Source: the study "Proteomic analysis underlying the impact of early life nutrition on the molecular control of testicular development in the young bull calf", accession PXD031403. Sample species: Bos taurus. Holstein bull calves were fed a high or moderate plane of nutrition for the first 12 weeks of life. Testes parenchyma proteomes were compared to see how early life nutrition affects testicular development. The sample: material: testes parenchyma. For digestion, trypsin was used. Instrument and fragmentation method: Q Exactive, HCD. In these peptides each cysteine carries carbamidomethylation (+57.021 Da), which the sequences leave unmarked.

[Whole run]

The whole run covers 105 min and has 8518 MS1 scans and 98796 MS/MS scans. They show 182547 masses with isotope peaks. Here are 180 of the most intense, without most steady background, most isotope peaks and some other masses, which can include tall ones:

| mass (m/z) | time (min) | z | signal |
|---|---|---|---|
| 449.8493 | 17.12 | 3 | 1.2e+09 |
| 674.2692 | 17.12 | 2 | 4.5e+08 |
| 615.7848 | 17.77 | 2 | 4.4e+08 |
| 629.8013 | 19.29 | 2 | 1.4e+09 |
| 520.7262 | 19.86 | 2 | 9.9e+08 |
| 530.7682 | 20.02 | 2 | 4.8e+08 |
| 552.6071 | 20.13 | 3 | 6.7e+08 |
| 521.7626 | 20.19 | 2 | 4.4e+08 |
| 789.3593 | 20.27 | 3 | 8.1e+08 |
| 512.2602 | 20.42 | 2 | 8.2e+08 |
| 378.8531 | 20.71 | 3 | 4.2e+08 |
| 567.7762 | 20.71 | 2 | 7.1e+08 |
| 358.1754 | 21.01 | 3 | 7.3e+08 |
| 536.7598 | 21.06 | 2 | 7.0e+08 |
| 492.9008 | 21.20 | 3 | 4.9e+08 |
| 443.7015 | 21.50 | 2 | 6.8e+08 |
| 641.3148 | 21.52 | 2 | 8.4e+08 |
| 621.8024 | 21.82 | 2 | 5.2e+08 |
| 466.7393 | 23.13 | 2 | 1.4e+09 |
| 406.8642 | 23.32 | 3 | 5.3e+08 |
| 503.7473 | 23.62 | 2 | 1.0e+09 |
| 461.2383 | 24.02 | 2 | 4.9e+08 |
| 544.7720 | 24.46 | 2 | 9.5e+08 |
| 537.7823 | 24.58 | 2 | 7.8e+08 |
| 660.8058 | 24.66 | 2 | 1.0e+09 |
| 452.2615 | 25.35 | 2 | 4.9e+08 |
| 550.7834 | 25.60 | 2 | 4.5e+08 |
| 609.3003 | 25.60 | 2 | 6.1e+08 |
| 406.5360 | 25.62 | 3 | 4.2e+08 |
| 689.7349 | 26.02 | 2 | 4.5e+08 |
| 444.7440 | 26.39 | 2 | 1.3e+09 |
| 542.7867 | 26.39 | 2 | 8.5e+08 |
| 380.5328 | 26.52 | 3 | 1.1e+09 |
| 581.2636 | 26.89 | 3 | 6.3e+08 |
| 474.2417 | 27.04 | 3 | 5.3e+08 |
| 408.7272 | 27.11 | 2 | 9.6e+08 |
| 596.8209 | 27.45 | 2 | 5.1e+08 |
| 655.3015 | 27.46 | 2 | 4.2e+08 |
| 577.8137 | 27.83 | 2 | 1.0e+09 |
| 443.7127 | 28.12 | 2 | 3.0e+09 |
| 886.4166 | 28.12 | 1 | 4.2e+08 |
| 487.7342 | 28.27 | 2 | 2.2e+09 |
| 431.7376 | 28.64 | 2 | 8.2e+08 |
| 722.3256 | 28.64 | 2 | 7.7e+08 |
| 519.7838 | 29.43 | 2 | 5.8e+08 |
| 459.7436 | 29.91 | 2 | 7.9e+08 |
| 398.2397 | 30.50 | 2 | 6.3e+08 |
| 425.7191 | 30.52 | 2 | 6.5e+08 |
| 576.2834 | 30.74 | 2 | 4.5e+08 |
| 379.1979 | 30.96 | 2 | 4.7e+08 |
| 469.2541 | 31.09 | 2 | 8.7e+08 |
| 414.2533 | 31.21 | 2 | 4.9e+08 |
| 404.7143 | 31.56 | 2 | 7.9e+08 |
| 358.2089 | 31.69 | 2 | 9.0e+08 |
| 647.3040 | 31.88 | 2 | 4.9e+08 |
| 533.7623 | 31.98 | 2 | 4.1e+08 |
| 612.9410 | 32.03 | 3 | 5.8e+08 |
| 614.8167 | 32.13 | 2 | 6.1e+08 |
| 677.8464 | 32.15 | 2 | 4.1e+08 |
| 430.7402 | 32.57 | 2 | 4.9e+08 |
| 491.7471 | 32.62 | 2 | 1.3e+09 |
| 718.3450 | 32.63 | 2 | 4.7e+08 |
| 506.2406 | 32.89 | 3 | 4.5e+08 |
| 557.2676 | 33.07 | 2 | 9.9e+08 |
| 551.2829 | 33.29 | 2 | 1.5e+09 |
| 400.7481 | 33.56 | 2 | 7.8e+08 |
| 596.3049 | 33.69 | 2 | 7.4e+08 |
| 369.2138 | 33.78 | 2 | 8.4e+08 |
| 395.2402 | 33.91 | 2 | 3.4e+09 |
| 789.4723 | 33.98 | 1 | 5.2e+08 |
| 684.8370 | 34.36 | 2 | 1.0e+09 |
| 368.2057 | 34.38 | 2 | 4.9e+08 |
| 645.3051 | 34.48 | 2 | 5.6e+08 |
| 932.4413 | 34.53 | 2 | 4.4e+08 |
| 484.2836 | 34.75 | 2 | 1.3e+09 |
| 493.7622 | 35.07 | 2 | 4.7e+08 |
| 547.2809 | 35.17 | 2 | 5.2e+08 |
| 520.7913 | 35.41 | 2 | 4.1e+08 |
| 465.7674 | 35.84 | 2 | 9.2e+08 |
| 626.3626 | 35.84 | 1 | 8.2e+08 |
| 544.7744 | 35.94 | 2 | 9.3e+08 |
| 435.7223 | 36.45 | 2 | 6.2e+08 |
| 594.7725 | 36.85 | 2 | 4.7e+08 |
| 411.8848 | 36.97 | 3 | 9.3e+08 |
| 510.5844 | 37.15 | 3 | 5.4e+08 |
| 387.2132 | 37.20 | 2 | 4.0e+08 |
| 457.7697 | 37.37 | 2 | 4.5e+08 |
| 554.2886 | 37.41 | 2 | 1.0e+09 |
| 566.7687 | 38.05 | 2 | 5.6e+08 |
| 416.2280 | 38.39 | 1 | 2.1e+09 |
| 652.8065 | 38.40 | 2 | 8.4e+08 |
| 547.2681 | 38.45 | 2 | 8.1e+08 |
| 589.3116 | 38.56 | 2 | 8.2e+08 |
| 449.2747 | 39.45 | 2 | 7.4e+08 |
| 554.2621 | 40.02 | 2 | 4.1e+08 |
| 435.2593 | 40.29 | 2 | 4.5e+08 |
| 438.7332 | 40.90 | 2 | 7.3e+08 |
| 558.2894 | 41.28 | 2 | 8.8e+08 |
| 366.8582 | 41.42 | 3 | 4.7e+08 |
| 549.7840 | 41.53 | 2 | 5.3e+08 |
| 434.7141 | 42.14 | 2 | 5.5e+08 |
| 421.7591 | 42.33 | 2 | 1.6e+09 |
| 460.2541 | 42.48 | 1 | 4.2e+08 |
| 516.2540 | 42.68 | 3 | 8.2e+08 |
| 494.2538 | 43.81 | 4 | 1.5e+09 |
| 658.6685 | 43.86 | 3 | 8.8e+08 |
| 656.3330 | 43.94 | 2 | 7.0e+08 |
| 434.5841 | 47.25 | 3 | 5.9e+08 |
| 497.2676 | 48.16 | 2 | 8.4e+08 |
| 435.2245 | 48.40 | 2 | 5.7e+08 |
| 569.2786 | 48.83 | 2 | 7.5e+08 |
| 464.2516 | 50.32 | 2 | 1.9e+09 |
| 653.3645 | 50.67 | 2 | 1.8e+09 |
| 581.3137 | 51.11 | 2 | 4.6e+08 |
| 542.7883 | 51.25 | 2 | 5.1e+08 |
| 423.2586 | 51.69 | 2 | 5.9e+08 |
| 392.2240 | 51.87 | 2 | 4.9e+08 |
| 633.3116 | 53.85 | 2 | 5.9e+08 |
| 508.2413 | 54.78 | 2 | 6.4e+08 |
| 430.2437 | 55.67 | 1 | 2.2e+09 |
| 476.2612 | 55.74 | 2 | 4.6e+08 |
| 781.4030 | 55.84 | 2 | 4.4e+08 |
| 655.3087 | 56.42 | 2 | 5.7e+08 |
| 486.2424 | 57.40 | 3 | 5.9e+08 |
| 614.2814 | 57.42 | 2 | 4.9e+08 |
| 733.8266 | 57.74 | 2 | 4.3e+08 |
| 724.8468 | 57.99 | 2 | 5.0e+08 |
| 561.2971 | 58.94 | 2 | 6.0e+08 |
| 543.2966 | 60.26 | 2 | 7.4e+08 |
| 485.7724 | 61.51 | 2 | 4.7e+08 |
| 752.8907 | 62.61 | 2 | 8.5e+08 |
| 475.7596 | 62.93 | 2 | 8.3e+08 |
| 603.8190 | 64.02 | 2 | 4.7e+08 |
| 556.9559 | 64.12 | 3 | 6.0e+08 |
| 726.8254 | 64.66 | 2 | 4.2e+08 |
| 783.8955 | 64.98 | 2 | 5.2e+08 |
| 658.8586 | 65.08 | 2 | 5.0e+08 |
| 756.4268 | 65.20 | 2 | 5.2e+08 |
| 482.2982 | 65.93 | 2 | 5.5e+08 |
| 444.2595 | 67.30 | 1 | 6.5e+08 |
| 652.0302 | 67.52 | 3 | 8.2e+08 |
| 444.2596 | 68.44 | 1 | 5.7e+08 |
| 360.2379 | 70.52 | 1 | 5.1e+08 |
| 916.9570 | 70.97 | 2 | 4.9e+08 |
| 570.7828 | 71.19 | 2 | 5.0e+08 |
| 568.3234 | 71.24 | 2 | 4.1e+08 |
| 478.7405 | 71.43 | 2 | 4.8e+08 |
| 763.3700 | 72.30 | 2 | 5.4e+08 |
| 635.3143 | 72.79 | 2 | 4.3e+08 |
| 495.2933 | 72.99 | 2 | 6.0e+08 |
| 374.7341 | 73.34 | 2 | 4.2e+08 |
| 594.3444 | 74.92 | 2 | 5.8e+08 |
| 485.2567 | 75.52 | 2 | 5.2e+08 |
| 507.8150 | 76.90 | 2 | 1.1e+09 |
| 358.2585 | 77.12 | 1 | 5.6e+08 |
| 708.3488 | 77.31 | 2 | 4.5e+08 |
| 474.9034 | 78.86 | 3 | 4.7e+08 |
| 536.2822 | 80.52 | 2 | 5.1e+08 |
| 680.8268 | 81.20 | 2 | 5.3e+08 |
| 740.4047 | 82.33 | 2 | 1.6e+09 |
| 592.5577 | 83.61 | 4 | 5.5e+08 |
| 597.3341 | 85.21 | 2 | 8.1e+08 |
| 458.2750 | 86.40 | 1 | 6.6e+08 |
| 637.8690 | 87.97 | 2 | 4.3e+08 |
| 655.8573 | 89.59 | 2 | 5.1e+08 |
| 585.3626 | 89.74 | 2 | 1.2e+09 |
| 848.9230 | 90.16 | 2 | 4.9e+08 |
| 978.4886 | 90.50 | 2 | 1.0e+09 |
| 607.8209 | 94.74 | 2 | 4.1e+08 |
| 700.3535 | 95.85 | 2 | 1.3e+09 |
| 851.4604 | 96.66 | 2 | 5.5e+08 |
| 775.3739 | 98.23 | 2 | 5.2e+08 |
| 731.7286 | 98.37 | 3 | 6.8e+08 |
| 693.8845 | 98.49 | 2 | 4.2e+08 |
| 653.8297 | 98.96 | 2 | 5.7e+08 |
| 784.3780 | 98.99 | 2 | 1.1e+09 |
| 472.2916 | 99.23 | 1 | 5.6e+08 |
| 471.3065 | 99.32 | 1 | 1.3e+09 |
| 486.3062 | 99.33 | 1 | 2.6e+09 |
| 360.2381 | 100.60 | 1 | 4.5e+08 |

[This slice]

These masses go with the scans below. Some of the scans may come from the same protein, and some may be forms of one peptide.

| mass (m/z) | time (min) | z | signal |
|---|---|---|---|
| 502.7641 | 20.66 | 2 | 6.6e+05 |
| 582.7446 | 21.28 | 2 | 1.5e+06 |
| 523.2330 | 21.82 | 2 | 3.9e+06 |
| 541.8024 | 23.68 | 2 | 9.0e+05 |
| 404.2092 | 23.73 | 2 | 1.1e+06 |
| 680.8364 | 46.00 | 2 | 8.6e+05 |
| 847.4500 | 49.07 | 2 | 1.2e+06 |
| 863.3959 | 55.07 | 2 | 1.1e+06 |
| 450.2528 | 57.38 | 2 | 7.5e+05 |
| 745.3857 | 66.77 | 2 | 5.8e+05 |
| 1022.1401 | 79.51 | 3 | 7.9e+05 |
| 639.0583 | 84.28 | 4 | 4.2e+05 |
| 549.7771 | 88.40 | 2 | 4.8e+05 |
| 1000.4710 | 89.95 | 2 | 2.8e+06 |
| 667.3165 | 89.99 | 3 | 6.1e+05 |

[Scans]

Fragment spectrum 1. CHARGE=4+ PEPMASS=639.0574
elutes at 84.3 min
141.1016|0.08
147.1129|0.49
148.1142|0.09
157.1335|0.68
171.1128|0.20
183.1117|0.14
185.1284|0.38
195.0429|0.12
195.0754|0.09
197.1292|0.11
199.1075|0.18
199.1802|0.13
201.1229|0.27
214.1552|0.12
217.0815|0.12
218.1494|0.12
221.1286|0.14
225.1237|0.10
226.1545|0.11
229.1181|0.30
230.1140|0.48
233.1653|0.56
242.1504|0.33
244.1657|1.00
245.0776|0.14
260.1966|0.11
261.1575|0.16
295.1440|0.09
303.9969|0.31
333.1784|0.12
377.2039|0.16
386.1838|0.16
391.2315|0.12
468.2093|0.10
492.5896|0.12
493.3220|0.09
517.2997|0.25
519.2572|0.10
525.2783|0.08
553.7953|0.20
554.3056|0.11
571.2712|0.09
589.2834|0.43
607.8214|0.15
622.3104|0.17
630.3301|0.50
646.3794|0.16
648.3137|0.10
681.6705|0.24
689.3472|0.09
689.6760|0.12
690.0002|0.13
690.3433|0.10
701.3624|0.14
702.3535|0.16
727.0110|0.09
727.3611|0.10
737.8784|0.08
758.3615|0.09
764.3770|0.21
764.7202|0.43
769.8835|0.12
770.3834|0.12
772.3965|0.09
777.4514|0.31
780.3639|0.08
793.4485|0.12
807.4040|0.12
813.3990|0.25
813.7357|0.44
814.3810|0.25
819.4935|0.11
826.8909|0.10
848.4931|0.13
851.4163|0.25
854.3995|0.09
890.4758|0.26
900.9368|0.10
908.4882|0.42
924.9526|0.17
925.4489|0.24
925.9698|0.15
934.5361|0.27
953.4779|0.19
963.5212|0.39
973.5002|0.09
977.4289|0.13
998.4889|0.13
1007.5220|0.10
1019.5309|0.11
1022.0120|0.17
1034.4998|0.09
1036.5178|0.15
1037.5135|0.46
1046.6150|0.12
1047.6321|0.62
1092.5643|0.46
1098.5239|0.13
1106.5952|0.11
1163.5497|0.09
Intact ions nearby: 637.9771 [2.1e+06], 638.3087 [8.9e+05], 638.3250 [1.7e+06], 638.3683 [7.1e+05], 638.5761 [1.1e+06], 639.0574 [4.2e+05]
Peak assignments:
- 147.11: y1
- 148.11: y1+i
- 201.12: a2
- 229.12: b2
- 244.17: y5²⁺
- 689.68: y18³⁺
- 701.36: y13²⁺
- 769.88: y14²⁺
- 770.38: y14²⁺+i
- 851.42: y15²⁺
- 924.95: y16²⁺
- 925.45: y16²⁺+i
- 998.49: y17²⁺
- 1098.52: y19²⁺
Call: LDEEAFFYHSN[Deamidated]CREPGIAGLVK
ID confidence: 0.60
Could also be: none in contention

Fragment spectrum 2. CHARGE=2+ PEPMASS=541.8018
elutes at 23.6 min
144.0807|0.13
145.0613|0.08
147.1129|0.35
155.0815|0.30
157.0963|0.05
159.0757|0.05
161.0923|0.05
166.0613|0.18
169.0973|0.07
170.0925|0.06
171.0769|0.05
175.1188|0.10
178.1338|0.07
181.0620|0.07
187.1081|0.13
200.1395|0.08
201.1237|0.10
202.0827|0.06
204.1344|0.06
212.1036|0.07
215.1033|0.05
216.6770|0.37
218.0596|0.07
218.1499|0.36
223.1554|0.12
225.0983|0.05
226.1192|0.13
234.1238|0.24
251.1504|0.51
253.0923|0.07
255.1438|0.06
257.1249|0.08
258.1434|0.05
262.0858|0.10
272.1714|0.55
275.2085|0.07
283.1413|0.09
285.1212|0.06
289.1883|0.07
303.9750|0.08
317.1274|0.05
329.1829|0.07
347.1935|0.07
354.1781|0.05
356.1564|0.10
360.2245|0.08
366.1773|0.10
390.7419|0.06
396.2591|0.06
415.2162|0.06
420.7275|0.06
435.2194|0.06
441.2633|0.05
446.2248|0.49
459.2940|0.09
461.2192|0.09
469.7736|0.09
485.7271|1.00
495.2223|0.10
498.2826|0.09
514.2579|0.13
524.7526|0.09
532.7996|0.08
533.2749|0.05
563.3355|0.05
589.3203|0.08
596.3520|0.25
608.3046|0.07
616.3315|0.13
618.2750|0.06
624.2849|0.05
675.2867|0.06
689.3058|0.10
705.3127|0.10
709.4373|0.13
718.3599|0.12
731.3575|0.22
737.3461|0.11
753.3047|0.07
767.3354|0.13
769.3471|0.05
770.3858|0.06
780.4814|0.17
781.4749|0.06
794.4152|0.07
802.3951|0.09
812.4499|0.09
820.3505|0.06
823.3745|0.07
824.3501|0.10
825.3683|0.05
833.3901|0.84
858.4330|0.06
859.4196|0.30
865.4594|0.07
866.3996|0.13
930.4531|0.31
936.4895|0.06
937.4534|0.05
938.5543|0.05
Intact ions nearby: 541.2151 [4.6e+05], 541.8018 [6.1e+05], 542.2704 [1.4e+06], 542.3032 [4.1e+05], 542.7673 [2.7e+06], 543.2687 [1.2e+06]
Peak assignments:
- 145.06: b2
- 147.11: y1
- 200.14: y2-H2O
- 201.12: y2-NH3
- 202.08: b3
- 218.15: y2
- 285.12: b4-H2O
- 289.19: y3
- 356.16: b5-H2O
- 360.22: y4
- 390.74: y8²⁺
- 441.26: y9²⁺
- 459.29: y5
- 469.77: y10²⁺
- 498.28: y11²⁺
- 532.80: parent-H2O²⁺
- 596.35: y6
- 709.44: y7
- 780.48: y8
- 794.42: b9
- 865.46: b10
- 936.49: b11
- 938.55: y10
Call: SGGTALHVAAAK
ID confidence: 0.99
Could also be: none in contention

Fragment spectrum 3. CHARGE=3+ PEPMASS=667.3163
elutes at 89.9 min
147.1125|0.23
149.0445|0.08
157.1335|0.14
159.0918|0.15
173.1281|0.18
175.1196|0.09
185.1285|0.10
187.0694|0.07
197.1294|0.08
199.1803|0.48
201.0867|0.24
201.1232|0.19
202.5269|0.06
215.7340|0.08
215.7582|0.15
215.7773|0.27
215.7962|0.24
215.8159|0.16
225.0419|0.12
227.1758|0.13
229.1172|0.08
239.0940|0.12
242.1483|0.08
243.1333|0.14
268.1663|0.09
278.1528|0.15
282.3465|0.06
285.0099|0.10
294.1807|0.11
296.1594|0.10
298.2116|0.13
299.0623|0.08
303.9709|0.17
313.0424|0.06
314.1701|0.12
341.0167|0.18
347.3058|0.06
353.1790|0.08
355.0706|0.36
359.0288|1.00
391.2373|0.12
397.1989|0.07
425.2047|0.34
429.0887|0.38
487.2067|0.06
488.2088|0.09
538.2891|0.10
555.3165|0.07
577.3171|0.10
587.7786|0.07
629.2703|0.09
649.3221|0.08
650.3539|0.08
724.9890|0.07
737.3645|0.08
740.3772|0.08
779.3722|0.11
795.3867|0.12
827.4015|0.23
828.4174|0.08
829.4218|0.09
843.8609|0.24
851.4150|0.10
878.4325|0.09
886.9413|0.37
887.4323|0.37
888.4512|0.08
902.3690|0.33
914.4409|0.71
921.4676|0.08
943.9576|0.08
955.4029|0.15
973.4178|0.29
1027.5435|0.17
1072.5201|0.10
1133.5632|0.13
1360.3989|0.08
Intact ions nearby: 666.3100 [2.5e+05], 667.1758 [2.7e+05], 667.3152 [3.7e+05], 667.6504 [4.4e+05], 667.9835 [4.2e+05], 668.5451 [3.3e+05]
Peak assignments:
- 147.11: y1
- 159.09: Imm-W
- 278.15: y2
- 296.16: internal EAL-H2O
- 314.17: internal EAL
- 391.24: y3
- 577.32: y4
- 629.27: b6
- 740.38: y5
- 827.40: y6
- 902.37: b9
- 914.44: y7
- 955.40: b10-H2O
- 973.42: b10
- 1027.54: y8
Call: TPVSEDSGEALSSYWLMK
ID confidence: 0.98
Could also be: none in contention

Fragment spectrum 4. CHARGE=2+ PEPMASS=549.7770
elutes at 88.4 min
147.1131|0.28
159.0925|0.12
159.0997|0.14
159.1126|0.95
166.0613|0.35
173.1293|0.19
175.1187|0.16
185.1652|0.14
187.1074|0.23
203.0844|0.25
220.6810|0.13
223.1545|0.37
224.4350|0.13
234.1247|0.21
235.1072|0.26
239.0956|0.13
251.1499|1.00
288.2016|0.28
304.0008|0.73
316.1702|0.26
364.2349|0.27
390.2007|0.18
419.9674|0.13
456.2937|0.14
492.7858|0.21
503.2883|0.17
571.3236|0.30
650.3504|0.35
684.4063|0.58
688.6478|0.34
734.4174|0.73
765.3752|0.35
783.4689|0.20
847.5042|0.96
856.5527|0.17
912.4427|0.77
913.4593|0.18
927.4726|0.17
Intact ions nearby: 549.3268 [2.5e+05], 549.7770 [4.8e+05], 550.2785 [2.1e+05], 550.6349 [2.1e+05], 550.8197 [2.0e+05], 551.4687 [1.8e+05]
Peak assignments:
- 147.11: y1
- 159.11: a2
- 187.11: b2
- 316.17: b3-H2O
- 390.20: y3
- 503.29: y4
- 650.35: y5
- 765.38: y6
- 912.44: y7
Call: SVFDFLNEK
ID confidence: 0.99
Could also be: none in contention
Likely also present: MALVLDALPR, charge 2, m/z 549.82; its peaks: y1 175.12, b2 203.08, y4 456.29, y5 571.32, y6 684.41, y7 783.47

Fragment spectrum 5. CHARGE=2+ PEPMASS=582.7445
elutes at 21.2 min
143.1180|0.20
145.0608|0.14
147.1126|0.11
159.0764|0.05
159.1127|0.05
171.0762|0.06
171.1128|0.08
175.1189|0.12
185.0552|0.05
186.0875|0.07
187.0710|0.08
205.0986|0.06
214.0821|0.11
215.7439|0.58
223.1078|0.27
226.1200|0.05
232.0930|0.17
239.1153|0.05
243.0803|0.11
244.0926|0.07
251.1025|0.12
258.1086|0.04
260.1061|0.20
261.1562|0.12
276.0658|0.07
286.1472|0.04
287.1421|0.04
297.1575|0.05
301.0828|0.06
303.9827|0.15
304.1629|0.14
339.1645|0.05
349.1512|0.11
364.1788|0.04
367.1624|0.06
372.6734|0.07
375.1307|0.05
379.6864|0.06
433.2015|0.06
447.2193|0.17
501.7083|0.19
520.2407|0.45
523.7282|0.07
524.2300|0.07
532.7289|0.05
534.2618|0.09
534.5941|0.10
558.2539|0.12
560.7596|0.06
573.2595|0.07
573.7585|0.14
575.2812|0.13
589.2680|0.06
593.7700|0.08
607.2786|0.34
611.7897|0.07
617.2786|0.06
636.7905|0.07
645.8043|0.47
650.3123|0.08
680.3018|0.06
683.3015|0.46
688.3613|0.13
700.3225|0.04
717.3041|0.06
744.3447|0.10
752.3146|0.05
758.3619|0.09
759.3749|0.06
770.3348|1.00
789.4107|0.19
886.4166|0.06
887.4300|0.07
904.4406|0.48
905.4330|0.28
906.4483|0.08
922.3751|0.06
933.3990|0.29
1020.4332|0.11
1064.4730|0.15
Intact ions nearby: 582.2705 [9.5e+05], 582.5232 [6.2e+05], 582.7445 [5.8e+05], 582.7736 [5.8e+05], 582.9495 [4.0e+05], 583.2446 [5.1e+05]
Peak assignments:
- 145.06: b2
- 175.12: y1
- 214.08: b3-H2O
- 232.09: b3
- 286.15: y2-H2O
- 304.16: y2
- 433.20: y3
- 501.71: y8-H2O²⁺
- 520.24: y4
- 683.30: y5
- 752.31: y6-H2O
- 770.33: y6
- 933.40: y7
- 1020.43: y8
Call: SGSYSYSEER
ID confidence: 0.99
Could also be: none in contention
Likely also present: VCDTLQGENK, charge 2, m/z 582.27; its peaks: y1 147.11, b2 260.11, y2 261.16, y4 447.22, y5 575.28, b5 589.27, y6 688.36, y7 789.41, y8 904.44, y9 1064.47

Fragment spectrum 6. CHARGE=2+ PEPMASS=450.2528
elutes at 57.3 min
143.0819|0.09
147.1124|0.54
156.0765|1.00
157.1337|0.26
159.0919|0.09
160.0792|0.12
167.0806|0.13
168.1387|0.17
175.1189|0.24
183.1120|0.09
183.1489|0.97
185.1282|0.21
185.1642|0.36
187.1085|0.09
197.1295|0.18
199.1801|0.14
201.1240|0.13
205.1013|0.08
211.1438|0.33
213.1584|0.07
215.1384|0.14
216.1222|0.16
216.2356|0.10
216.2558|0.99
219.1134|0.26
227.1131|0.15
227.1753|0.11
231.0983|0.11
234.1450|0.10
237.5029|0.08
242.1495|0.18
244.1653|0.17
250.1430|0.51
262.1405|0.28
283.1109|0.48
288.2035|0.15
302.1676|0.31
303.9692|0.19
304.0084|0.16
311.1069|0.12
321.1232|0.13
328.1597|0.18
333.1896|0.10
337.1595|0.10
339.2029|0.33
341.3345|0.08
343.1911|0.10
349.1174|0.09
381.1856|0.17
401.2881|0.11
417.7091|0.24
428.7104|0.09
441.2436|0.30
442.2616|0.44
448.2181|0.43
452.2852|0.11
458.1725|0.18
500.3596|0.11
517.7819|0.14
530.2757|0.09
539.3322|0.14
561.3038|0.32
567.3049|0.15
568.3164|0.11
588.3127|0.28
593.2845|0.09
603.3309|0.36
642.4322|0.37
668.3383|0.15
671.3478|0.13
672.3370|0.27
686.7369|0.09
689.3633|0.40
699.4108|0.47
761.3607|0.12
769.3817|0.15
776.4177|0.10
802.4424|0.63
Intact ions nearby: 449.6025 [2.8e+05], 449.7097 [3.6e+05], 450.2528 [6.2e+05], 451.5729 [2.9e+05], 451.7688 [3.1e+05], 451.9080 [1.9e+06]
Peak assignments: none made
Call: not identified

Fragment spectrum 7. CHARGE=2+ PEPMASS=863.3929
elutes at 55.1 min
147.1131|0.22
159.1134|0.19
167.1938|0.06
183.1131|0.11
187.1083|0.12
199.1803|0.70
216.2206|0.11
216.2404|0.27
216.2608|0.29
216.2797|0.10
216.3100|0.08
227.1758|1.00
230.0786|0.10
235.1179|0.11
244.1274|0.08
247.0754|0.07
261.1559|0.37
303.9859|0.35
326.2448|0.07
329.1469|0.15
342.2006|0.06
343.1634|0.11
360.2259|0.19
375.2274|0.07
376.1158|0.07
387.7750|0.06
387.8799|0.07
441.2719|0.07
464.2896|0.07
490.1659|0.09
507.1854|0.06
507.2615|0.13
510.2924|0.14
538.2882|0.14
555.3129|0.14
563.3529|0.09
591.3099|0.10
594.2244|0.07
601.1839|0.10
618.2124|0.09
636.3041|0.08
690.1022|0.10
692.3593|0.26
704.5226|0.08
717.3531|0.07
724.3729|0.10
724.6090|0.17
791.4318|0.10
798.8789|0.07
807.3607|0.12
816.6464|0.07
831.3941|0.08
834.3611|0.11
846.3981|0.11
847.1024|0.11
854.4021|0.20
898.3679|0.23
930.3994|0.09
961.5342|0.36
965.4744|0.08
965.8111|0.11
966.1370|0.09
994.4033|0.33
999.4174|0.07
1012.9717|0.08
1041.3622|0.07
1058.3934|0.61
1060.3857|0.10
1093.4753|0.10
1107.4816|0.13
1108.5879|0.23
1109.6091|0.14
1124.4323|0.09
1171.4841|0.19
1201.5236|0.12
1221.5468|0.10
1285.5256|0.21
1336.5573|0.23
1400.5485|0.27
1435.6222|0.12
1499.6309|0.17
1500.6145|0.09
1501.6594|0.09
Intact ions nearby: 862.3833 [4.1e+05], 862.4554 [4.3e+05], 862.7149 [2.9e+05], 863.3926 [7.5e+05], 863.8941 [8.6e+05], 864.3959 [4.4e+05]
Peak assignments:
- 147.11: y1
- 199.18: a2
- 227.18: b2
- 230.08: internal DN
- 244.13: y2-NH3
- 261.16: y2
- 326.24: b3
- 329.15: internal VDN
- 343.16: internal DNL
- 360.23: y3
- 441.27: b4
- 507.26: y4
- 538.29: b5-NH3
- 555.31: b5
- 636.30: y5
- 831.39: parent-CH4SO²⁺
- 898.37: y7
- 994.40: y8-CH4SO
- 1041.36: y8-NH3
- 1058.39: y8
- 1107.48: y9-CH4SO
- 1171.48: y9
- 1201.52: b10-H2O
- 1285.53: y10
- 1336.56: y11-CH4SO
- 1400.55: y11
- 1435.62: y12-CH4SO
- 1499.63: y12
Call: ILVDNLCDM[Oxidation]EM[Oxidation]VNK
ID confidence: 0.99
Could also be: none in contention

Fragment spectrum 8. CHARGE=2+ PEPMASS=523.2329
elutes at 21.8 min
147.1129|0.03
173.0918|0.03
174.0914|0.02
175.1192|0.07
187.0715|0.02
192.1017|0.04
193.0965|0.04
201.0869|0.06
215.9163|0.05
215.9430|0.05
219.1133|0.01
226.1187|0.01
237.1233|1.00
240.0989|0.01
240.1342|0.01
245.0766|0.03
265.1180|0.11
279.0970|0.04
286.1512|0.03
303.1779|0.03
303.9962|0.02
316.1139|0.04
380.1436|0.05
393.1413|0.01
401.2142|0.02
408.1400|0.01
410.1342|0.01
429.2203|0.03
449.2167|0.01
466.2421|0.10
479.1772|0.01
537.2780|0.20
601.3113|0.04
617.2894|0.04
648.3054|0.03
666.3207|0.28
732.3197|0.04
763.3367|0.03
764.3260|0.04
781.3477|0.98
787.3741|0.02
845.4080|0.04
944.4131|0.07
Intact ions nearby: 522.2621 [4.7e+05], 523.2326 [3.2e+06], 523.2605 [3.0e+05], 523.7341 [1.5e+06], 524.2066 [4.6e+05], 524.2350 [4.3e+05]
Peak assignments:
- 173.09: internal EA-CO
- 175.12: y1
- 201.09: internal EA
- 237.12: a2
- 245.08: internal DE
- 265.12: b2
- 279.10: internal YD
- 286.15: y2-NH3
- 303.18: y2
- 316.11: internal DEA
- 380.14: b3
- 408.14: internal YDE
- 449.22: y3-NH3
- 466.24: y3
- 479.18: internal YDEA
- 537.28: y4
- 648.31: y5-H2O
- 666.32: y5
- 763.34: y6-H2O
- 764.33: y6-NH3
- 781.35: y6
- 944.41: y7
Call: TYDEAYQR
ID confidence: 0.99
Could also be: none in contention

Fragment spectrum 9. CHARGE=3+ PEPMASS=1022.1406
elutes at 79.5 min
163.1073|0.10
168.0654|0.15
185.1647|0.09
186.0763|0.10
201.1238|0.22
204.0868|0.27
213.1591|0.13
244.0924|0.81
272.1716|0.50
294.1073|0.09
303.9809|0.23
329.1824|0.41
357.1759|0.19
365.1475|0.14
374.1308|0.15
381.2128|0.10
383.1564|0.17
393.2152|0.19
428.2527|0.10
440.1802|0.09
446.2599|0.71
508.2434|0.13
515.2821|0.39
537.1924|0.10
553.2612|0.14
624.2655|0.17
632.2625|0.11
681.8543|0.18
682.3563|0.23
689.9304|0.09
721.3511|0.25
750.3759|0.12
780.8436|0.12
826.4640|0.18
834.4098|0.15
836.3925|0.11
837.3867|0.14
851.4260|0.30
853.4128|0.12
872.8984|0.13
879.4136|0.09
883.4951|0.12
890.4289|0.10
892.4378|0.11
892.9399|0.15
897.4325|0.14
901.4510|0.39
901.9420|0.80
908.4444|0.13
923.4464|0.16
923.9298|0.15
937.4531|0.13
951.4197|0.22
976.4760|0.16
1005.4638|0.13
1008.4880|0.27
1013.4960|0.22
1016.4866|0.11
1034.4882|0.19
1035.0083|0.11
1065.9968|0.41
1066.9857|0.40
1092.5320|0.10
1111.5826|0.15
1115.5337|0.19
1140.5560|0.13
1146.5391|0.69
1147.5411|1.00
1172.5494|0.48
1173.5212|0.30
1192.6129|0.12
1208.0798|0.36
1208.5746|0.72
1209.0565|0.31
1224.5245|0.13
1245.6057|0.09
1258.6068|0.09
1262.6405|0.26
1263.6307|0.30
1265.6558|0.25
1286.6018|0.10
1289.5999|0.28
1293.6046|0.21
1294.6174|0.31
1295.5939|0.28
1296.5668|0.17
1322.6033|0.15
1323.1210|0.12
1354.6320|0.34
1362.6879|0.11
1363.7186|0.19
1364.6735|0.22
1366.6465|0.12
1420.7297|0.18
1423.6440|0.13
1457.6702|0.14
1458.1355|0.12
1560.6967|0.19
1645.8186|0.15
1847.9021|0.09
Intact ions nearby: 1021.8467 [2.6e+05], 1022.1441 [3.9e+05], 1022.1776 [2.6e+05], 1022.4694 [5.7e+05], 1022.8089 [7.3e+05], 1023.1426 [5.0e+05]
Peak assignments: none made
Call: no reliable match

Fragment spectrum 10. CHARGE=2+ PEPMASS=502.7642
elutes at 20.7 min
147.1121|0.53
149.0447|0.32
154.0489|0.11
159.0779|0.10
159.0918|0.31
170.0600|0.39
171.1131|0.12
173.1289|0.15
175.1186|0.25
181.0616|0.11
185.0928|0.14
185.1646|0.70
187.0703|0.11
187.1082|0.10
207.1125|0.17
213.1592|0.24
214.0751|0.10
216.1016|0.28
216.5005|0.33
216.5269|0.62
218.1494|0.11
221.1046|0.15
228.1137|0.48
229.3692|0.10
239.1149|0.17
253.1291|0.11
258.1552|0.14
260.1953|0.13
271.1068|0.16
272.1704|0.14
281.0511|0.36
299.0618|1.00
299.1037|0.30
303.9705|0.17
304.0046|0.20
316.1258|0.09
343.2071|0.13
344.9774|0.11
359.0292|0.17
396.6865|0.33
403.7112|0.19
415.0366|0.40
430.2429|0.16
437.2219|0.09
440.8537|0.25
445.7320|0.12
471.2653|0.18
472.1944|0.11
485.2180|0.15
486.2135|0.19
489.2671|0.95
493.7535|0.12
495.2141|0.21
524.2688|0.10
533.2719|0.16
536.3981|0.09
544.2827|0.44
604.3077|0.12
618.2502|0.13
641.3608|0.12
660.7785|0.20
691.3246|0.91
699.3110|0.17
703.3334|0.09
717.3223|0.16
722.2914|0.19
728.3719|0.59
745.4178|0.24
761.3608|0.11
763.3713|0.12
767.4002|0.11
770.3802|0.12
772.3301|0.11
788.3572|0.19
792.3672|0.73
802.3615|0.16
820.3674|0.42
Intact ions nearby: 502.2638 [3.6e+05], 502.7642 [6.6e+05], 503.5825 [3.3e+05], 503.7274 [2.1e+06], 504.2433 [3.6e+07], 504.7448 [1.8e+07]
Peak assignments:
- 175.12: y1
- 185.16: a2
- 207.11: y4-NH3²⁺
- 213.16: b2
- 272.17: y2
- 343.21: y3
- 396.69: y7²⁺
- 430.24: y4
- 437.22: y8-H2O²⁺
- 493.75: parent-H2O²⁺
- 544.28: y5
- 691.32: y6
- 728.37: y7-CH4SO
- 792.37: y7
Call: LVTM[Oxidation]NSAPR
ID confidence: 0.99
Could also be: none in contention

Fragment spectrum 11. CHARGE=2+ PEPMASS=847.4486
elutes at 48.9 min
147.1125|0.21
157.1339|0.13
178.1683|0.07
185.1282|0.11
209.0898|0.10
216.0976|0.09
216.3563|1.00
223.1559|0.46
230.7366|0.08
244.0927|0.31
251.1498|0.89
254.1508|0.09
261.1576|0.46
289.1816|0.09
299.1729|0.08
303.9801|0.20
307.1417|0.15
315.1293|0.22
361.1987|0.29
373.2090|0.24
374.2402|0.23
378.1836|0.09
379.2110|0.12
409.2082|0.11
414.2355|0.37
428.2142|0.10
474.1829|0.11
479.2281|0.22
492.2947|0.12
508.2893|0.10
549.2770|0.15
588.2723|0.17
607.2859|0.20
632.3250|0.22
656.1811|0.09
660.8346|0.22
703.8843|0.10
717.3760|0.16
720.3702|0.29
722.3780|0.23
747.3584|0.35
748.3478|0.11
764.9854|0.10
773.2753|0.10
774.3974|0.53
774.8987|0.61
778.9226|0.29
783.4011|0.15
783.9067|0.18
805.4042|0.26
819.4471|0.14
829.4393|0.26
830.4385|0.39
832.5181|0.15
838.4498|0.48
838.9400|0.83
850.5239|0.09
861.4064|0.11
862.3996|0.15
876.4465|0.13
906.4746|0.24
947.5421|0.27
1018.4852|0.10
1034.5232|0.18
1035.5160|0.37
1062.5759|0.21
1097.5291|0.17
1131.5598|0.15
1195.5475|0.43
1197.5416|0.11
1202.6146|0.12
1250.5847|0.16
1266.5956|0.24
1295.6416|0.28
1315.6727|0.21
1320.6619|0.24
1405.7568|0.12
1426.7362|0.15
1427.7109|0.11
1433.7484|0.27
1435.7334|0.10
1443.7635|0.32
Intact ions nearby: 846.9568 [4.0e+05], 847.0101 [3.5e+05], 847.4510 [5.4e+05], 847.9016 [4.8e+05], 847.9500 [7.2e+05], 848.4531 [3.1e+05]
Peak assignments:
- 147.11: y1
- 223.16: a2
- 251.15: b2
- 261.16: y2
- 374.24: y3
- 632.33: y5
- 660.83: b11²⁺
- 717.38: b12²⁺
- 722.38: y12²⁺
- 747.36: y6
- 774.40: b13²⁺
- 774.90: b13²⁺+i
- 778.92: y13²⁺
- 838.45: parent-H2O²⁺
- 838.94: parent-NH3²⁺
- 861.41: y7
- 947.54: b8
- 1062.58: b9
- 1320.66: b11
- 1405.76: a12
- 1426.74: y12-NH3
- 1433.75: b12
- 1443.76: y12
Call: HLELAIRNDEELNK
ID confidence: 0.98
Could also be: none in contention

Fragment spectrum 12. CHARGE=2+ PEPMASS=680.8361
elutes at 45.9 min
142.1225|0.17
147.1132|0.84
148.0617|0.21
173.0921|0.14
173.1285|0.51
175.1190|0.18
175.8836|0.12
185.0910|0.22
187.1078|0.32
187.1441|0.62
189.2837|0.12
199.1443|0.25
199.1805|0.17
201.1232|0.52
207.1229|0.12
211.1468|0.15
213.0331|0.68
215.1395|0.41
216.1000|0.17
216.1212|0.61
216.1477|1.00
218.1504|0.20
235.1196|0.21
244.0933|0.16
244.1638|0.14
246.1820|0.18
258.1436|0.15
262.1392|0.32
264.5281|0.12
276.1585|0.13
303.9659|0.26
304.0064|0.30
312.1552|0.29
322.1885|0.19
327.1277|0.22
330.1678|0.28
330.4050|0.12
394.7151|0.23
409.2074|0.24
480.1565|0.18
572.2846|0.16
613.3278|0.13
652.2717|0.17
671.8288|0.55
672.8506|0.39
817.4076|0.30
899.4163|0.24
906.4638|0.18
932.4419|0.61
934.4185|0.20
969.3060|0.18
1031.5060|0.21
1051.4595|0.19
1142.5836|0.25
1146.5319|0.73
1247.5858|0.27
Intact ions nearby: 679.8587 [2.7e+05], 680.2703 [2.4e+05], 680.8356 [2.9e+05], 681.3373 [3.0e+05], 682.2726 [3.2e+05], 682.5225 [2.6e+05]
Peak assignments:
- 147.11: y1
- 187.14: a2
- 215.14: b2
- 246.18: y2
- 312.16: b3-H2O
- 330.17: b3
- 409.21: y7²⁺
- 671.83: parent-H2O²⁺
- 817.41: y7
- 932.44: y8
- 1031.51: y9
- 1146.53: y10
- 1247.59: y11
Call: ITDVDSGYYTVK
ID confidence: 0.99
Could also be: none in contention

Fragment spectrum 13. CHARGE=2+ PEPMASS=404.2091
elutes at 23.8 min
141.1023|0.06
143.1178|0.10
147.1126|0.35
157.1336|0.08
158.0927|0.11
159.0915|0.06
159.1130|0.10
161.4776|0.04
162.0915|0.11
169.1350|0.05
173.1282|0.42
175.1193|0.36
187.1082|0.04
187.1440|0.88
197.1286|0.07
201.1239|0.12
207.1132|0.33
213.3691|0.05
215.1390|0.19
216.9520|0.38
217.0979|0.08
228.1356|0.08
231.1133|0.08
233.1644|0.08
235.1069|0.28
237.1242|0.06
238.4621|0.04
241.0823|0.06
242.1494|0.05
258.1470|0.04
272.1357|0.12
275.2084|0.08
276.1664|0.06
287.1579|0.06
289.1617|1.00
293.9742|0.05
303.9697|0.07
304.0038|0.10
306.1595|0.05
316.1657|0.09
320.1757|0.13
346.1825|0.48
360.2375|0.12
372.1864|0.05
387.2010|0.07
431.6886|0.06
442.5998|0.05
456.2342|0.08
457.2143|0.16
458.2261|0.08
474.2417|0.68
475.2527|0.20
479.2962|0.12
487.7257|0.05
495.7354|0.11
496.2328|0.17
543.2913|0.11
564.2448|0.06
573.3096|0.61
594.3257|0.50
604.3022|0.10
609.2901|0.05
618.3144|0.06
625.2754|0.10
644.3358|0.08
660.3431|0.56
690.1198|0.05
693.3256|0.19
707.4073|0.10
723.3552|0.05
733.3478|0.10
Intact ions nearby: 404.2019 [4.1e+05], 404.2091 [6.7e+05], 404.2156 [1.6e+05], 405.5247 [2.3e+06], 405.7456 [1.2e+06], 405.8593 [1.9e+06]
Peak assignments:
- 158.09: y1-NH3
- 159.11: internal SV-CO
- 175.12: y1
- 187.11: internal SV
- 207.11: a2
- 217.10: b2-H2O
- 228.14: internal VQ
- 235.11: b2
- 272.14: y2-NH3
- 287.16: y5²⁺
- 289.16: y2
- 316.17: b3-H2O
- 346.18: y3
- 372.19: internal SVQG
- 456.23: y4-H2O
- 457.21: y4-NH3
- 474.24: y4
- 573.31: y5
- 660.34: y6
Call: FSVQGNR
ID confidence: 0.99
Could also be: none in contention

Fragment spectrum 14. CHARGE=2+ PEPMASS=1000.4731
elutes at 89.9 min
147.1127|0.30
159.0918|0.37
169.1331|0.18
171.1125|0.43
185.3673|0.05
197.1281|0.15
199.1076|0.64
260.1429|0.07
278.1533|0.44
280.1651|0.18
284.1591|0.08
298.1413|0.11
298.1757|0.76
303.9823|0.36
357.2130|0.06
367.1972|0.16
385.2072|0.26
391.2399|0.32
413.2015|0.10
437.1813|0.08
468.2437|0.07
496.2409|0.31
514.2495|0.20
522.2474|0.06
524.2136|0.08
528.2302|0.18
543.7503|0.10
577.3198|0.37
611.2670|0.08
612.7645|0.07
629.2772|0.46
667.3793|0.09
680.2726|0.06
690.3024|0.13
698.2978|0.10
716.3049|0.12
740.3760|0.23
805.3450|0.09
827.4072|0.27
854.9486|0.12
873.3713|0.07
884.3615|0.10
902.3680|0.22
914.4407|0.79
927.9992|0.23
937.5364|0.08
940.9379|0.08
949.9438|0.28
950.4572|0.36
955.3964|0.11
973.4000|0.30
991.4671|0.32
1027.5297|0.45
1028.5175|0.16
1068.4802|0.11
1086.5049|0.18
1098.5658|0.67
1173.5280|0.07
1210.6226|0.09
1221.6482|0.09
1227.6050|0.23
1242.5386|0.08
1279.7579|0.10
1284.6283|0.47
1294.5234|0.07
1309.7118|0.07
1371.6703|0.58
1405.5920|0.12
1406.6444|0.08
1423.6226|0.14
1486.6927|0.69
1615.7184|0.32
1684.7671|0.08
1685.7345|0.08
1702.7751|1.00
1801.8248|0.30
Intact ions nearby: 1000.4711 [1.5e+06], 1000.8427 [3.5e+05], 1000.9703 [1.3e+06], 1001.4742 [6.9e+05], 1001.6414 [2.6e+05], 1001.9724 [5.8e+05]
Same neutral mass as scan 3, in a different charge state and at about the same time. Shared peaks include scan 3's y1, y2, y3, y4, y5, y6, y7 and y8.
Peak assignments:
- 147.11: y1
- 159.09: Imm-W
- 169.13: internal PV-CO
- 171.11: a2
- 197.13: internal PV
- 199.11: b2
- 260.14: y2-H2O
- 278.15: y2
- 280.17: b3-H2O
- 284.16: internal PVS
- 298.18: b3
- 357.21: a4
- 367.20: b4-H2O
- 385.21: b4
- 391.24: y3
- 413.20: internal PVSE
- 437.18: internal SYW
- 496.24: b5-H2O
- 514.25: b5
- 524.21: internal SSYW
- 528.23: internal PVSED
- 577.32: y4
- 611.27: b6-H2O
- 629.28: b6
- 698.30: b7-H2O
- 716.30: b7
- 740.38: y5
- 827.41: y6
- 884.36: b9-H2O
- 902.37: b9
- 914.44: y7
- 940.94: y17-H2O²⁺
- 949.94: y17²⁺
- 955.40: b10-H2O
- 973.40: b10
- 991.47: parent-H2O²⁺
- 1027.53: y8
- 1068.48: b11-H2O
- 1086.50: b11
- 1098.57: y9
- 1173.53: b12
- 1227.61: y10
- 1242.54: b13-H2O
- 1284.63: y11
- 1371.67: y12
- 1405.59: b14-H2O
- 1423.62: b14
- 1486.69: y13
- 1615.72: y14
- 1684.77: y15-H2O
- 1685.73: y15-NH3
- 1702.78: y15
- 1801.82: y16
Call: TPVSEDSGEALSSYWLMK
ID confidence: 0.99
Could also be: none in contention

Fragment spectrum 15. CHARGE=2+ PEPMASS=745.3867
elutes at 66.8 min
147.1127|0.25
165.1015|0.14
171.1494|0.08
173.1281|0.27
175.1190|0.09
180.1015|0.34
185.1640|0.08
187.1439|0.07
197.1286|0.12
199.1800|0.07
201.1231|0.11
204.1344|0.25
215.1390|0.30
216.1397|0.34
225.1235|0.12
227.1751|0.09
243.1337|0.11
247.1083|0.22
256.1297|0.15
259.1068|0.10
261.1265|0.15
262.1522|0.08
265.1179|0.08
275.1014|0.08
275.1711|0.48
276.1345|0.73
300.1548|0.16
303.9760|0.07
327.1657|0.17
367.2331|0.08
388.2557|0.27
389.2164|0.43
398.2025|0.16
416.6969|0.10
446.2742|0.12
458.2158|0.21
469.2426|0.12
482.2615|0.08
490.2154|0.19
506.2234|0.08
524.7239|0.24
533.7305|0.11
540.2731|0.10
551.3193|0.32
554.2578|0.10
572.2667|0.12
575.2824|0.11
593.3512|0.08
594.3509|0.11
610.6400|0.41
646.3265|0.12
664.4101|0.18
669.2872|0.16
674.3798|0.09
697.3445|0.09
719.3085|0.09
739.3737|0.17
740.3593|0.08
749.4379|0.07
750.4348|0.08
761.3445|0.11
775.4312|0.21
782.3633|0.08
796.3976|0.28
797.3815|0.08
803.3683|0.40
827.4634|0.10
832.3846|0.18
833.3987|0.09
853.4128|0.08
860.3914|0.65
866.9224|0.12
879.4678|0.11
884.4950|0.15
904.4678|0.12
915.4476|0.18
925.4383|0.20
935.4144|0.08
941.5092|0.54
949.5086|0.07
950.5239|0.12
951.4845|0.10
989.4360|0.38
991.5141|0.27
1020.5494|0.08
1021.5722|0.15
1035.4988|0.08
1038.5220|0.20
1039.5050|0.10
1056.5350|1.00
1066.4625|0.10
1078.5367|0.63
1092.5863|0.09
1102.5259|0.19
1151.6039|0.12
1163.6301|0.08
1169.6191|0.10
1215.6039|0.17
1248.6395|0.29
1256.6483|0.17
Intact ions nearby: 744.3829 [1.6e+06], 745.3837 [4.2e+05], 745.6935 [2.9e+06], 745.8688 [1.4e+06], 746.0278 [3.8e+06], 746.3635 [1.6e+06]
Peak assignments:
- 147.11: y1
- 256.13: b3-NH3
- 275.17: y2
- 388.26: y3
- 860.39: b8
- 989.44: b9
- 1102.53: b10
- 1215.60: b11
Call: GKSLDQCAEILQK
ID confidence: 0.90
Could also be: none in contention
Likely also present: IM[Oxidation]KGEADAM[Oxidation]SLDGGYLYIAGK, charge 3, m/z 745.69; its peaks: y2 204.13, b2 261.13, y5 551.32, b5 575.28, b6 646.33, b7 761.34, y7 827.46, b8 832.38, y9 941.51, y10 1056.54, y11 1169.62, y12 1256.65

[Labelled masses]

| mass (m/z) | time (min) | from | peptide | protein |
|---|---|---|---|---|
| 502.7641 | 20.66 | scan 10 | LVTM[Oxidation]NSAPR | a variant or close relative of Primary amine oxidase, liver isozyme (Q29437) |
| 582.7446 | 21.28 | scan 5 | SGSYSYSEER | PPP1R12A |
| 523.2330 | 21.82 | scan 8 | TYDEAYQR | PPP1R12A |
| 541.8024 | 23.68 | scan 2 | SGGTALHVAAAK | PPP1R12A |
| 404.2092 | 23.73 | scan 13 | FSVQGNR | Primary amine oxidase, liver isozyme (Q29437) |
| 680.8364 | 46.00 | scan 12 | ITDVDSGYYTVK | ZGPAT |
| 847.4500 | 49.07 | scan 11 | HLELAIRNDEELNK | H2AJ (or a close relative) |
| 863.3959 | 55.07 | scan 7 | ILVDNLCDM[Oxidation]EM[Oxidation]VNK | PPP1R12A |
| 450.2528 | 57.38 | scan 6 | not assigned | - |
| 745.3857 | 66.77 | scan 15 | GKSLDQCAEILQK | ZGPAT |
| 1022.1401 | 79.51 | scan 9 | not assigned | - |
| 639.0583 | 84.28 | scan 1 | LDEEAFFYHSN[Deamidated]CREPGIAGLVK (uncertain) | THYN1, if the peptide is right |
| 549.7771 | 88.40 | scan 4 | SVFDFLNEK | ZGPAT |
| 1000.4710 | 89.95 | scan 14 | TPVSEDSGEALSSYWLMK | THYN1 |
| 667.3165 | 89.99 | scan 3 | TPVSEDSGEALSSYWLMK | THYN1 |

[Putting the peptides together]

- Scans 2, 5, 7 and 8: 4 peptides of Protein phosphatase 1 regulatory subunit (PPP1R12A, A0A3Q1MLL6). These scans cover residues 198-209, 250-263, 759-766 and 906-915 of its 1028 residues.
- Scans 4, 12 and 15: 3 peptides of Zinc finger CCCH-type with G patch domain-containing protein (ZGPAT, Q17QX2). These scans cover residues 239-250, 353-365 and 395-403 of its 513 residues.
- Scans 10 and 13: 2 peptides of Primary amine oxidase, liver isozyme (Q29437) or of its close relatives.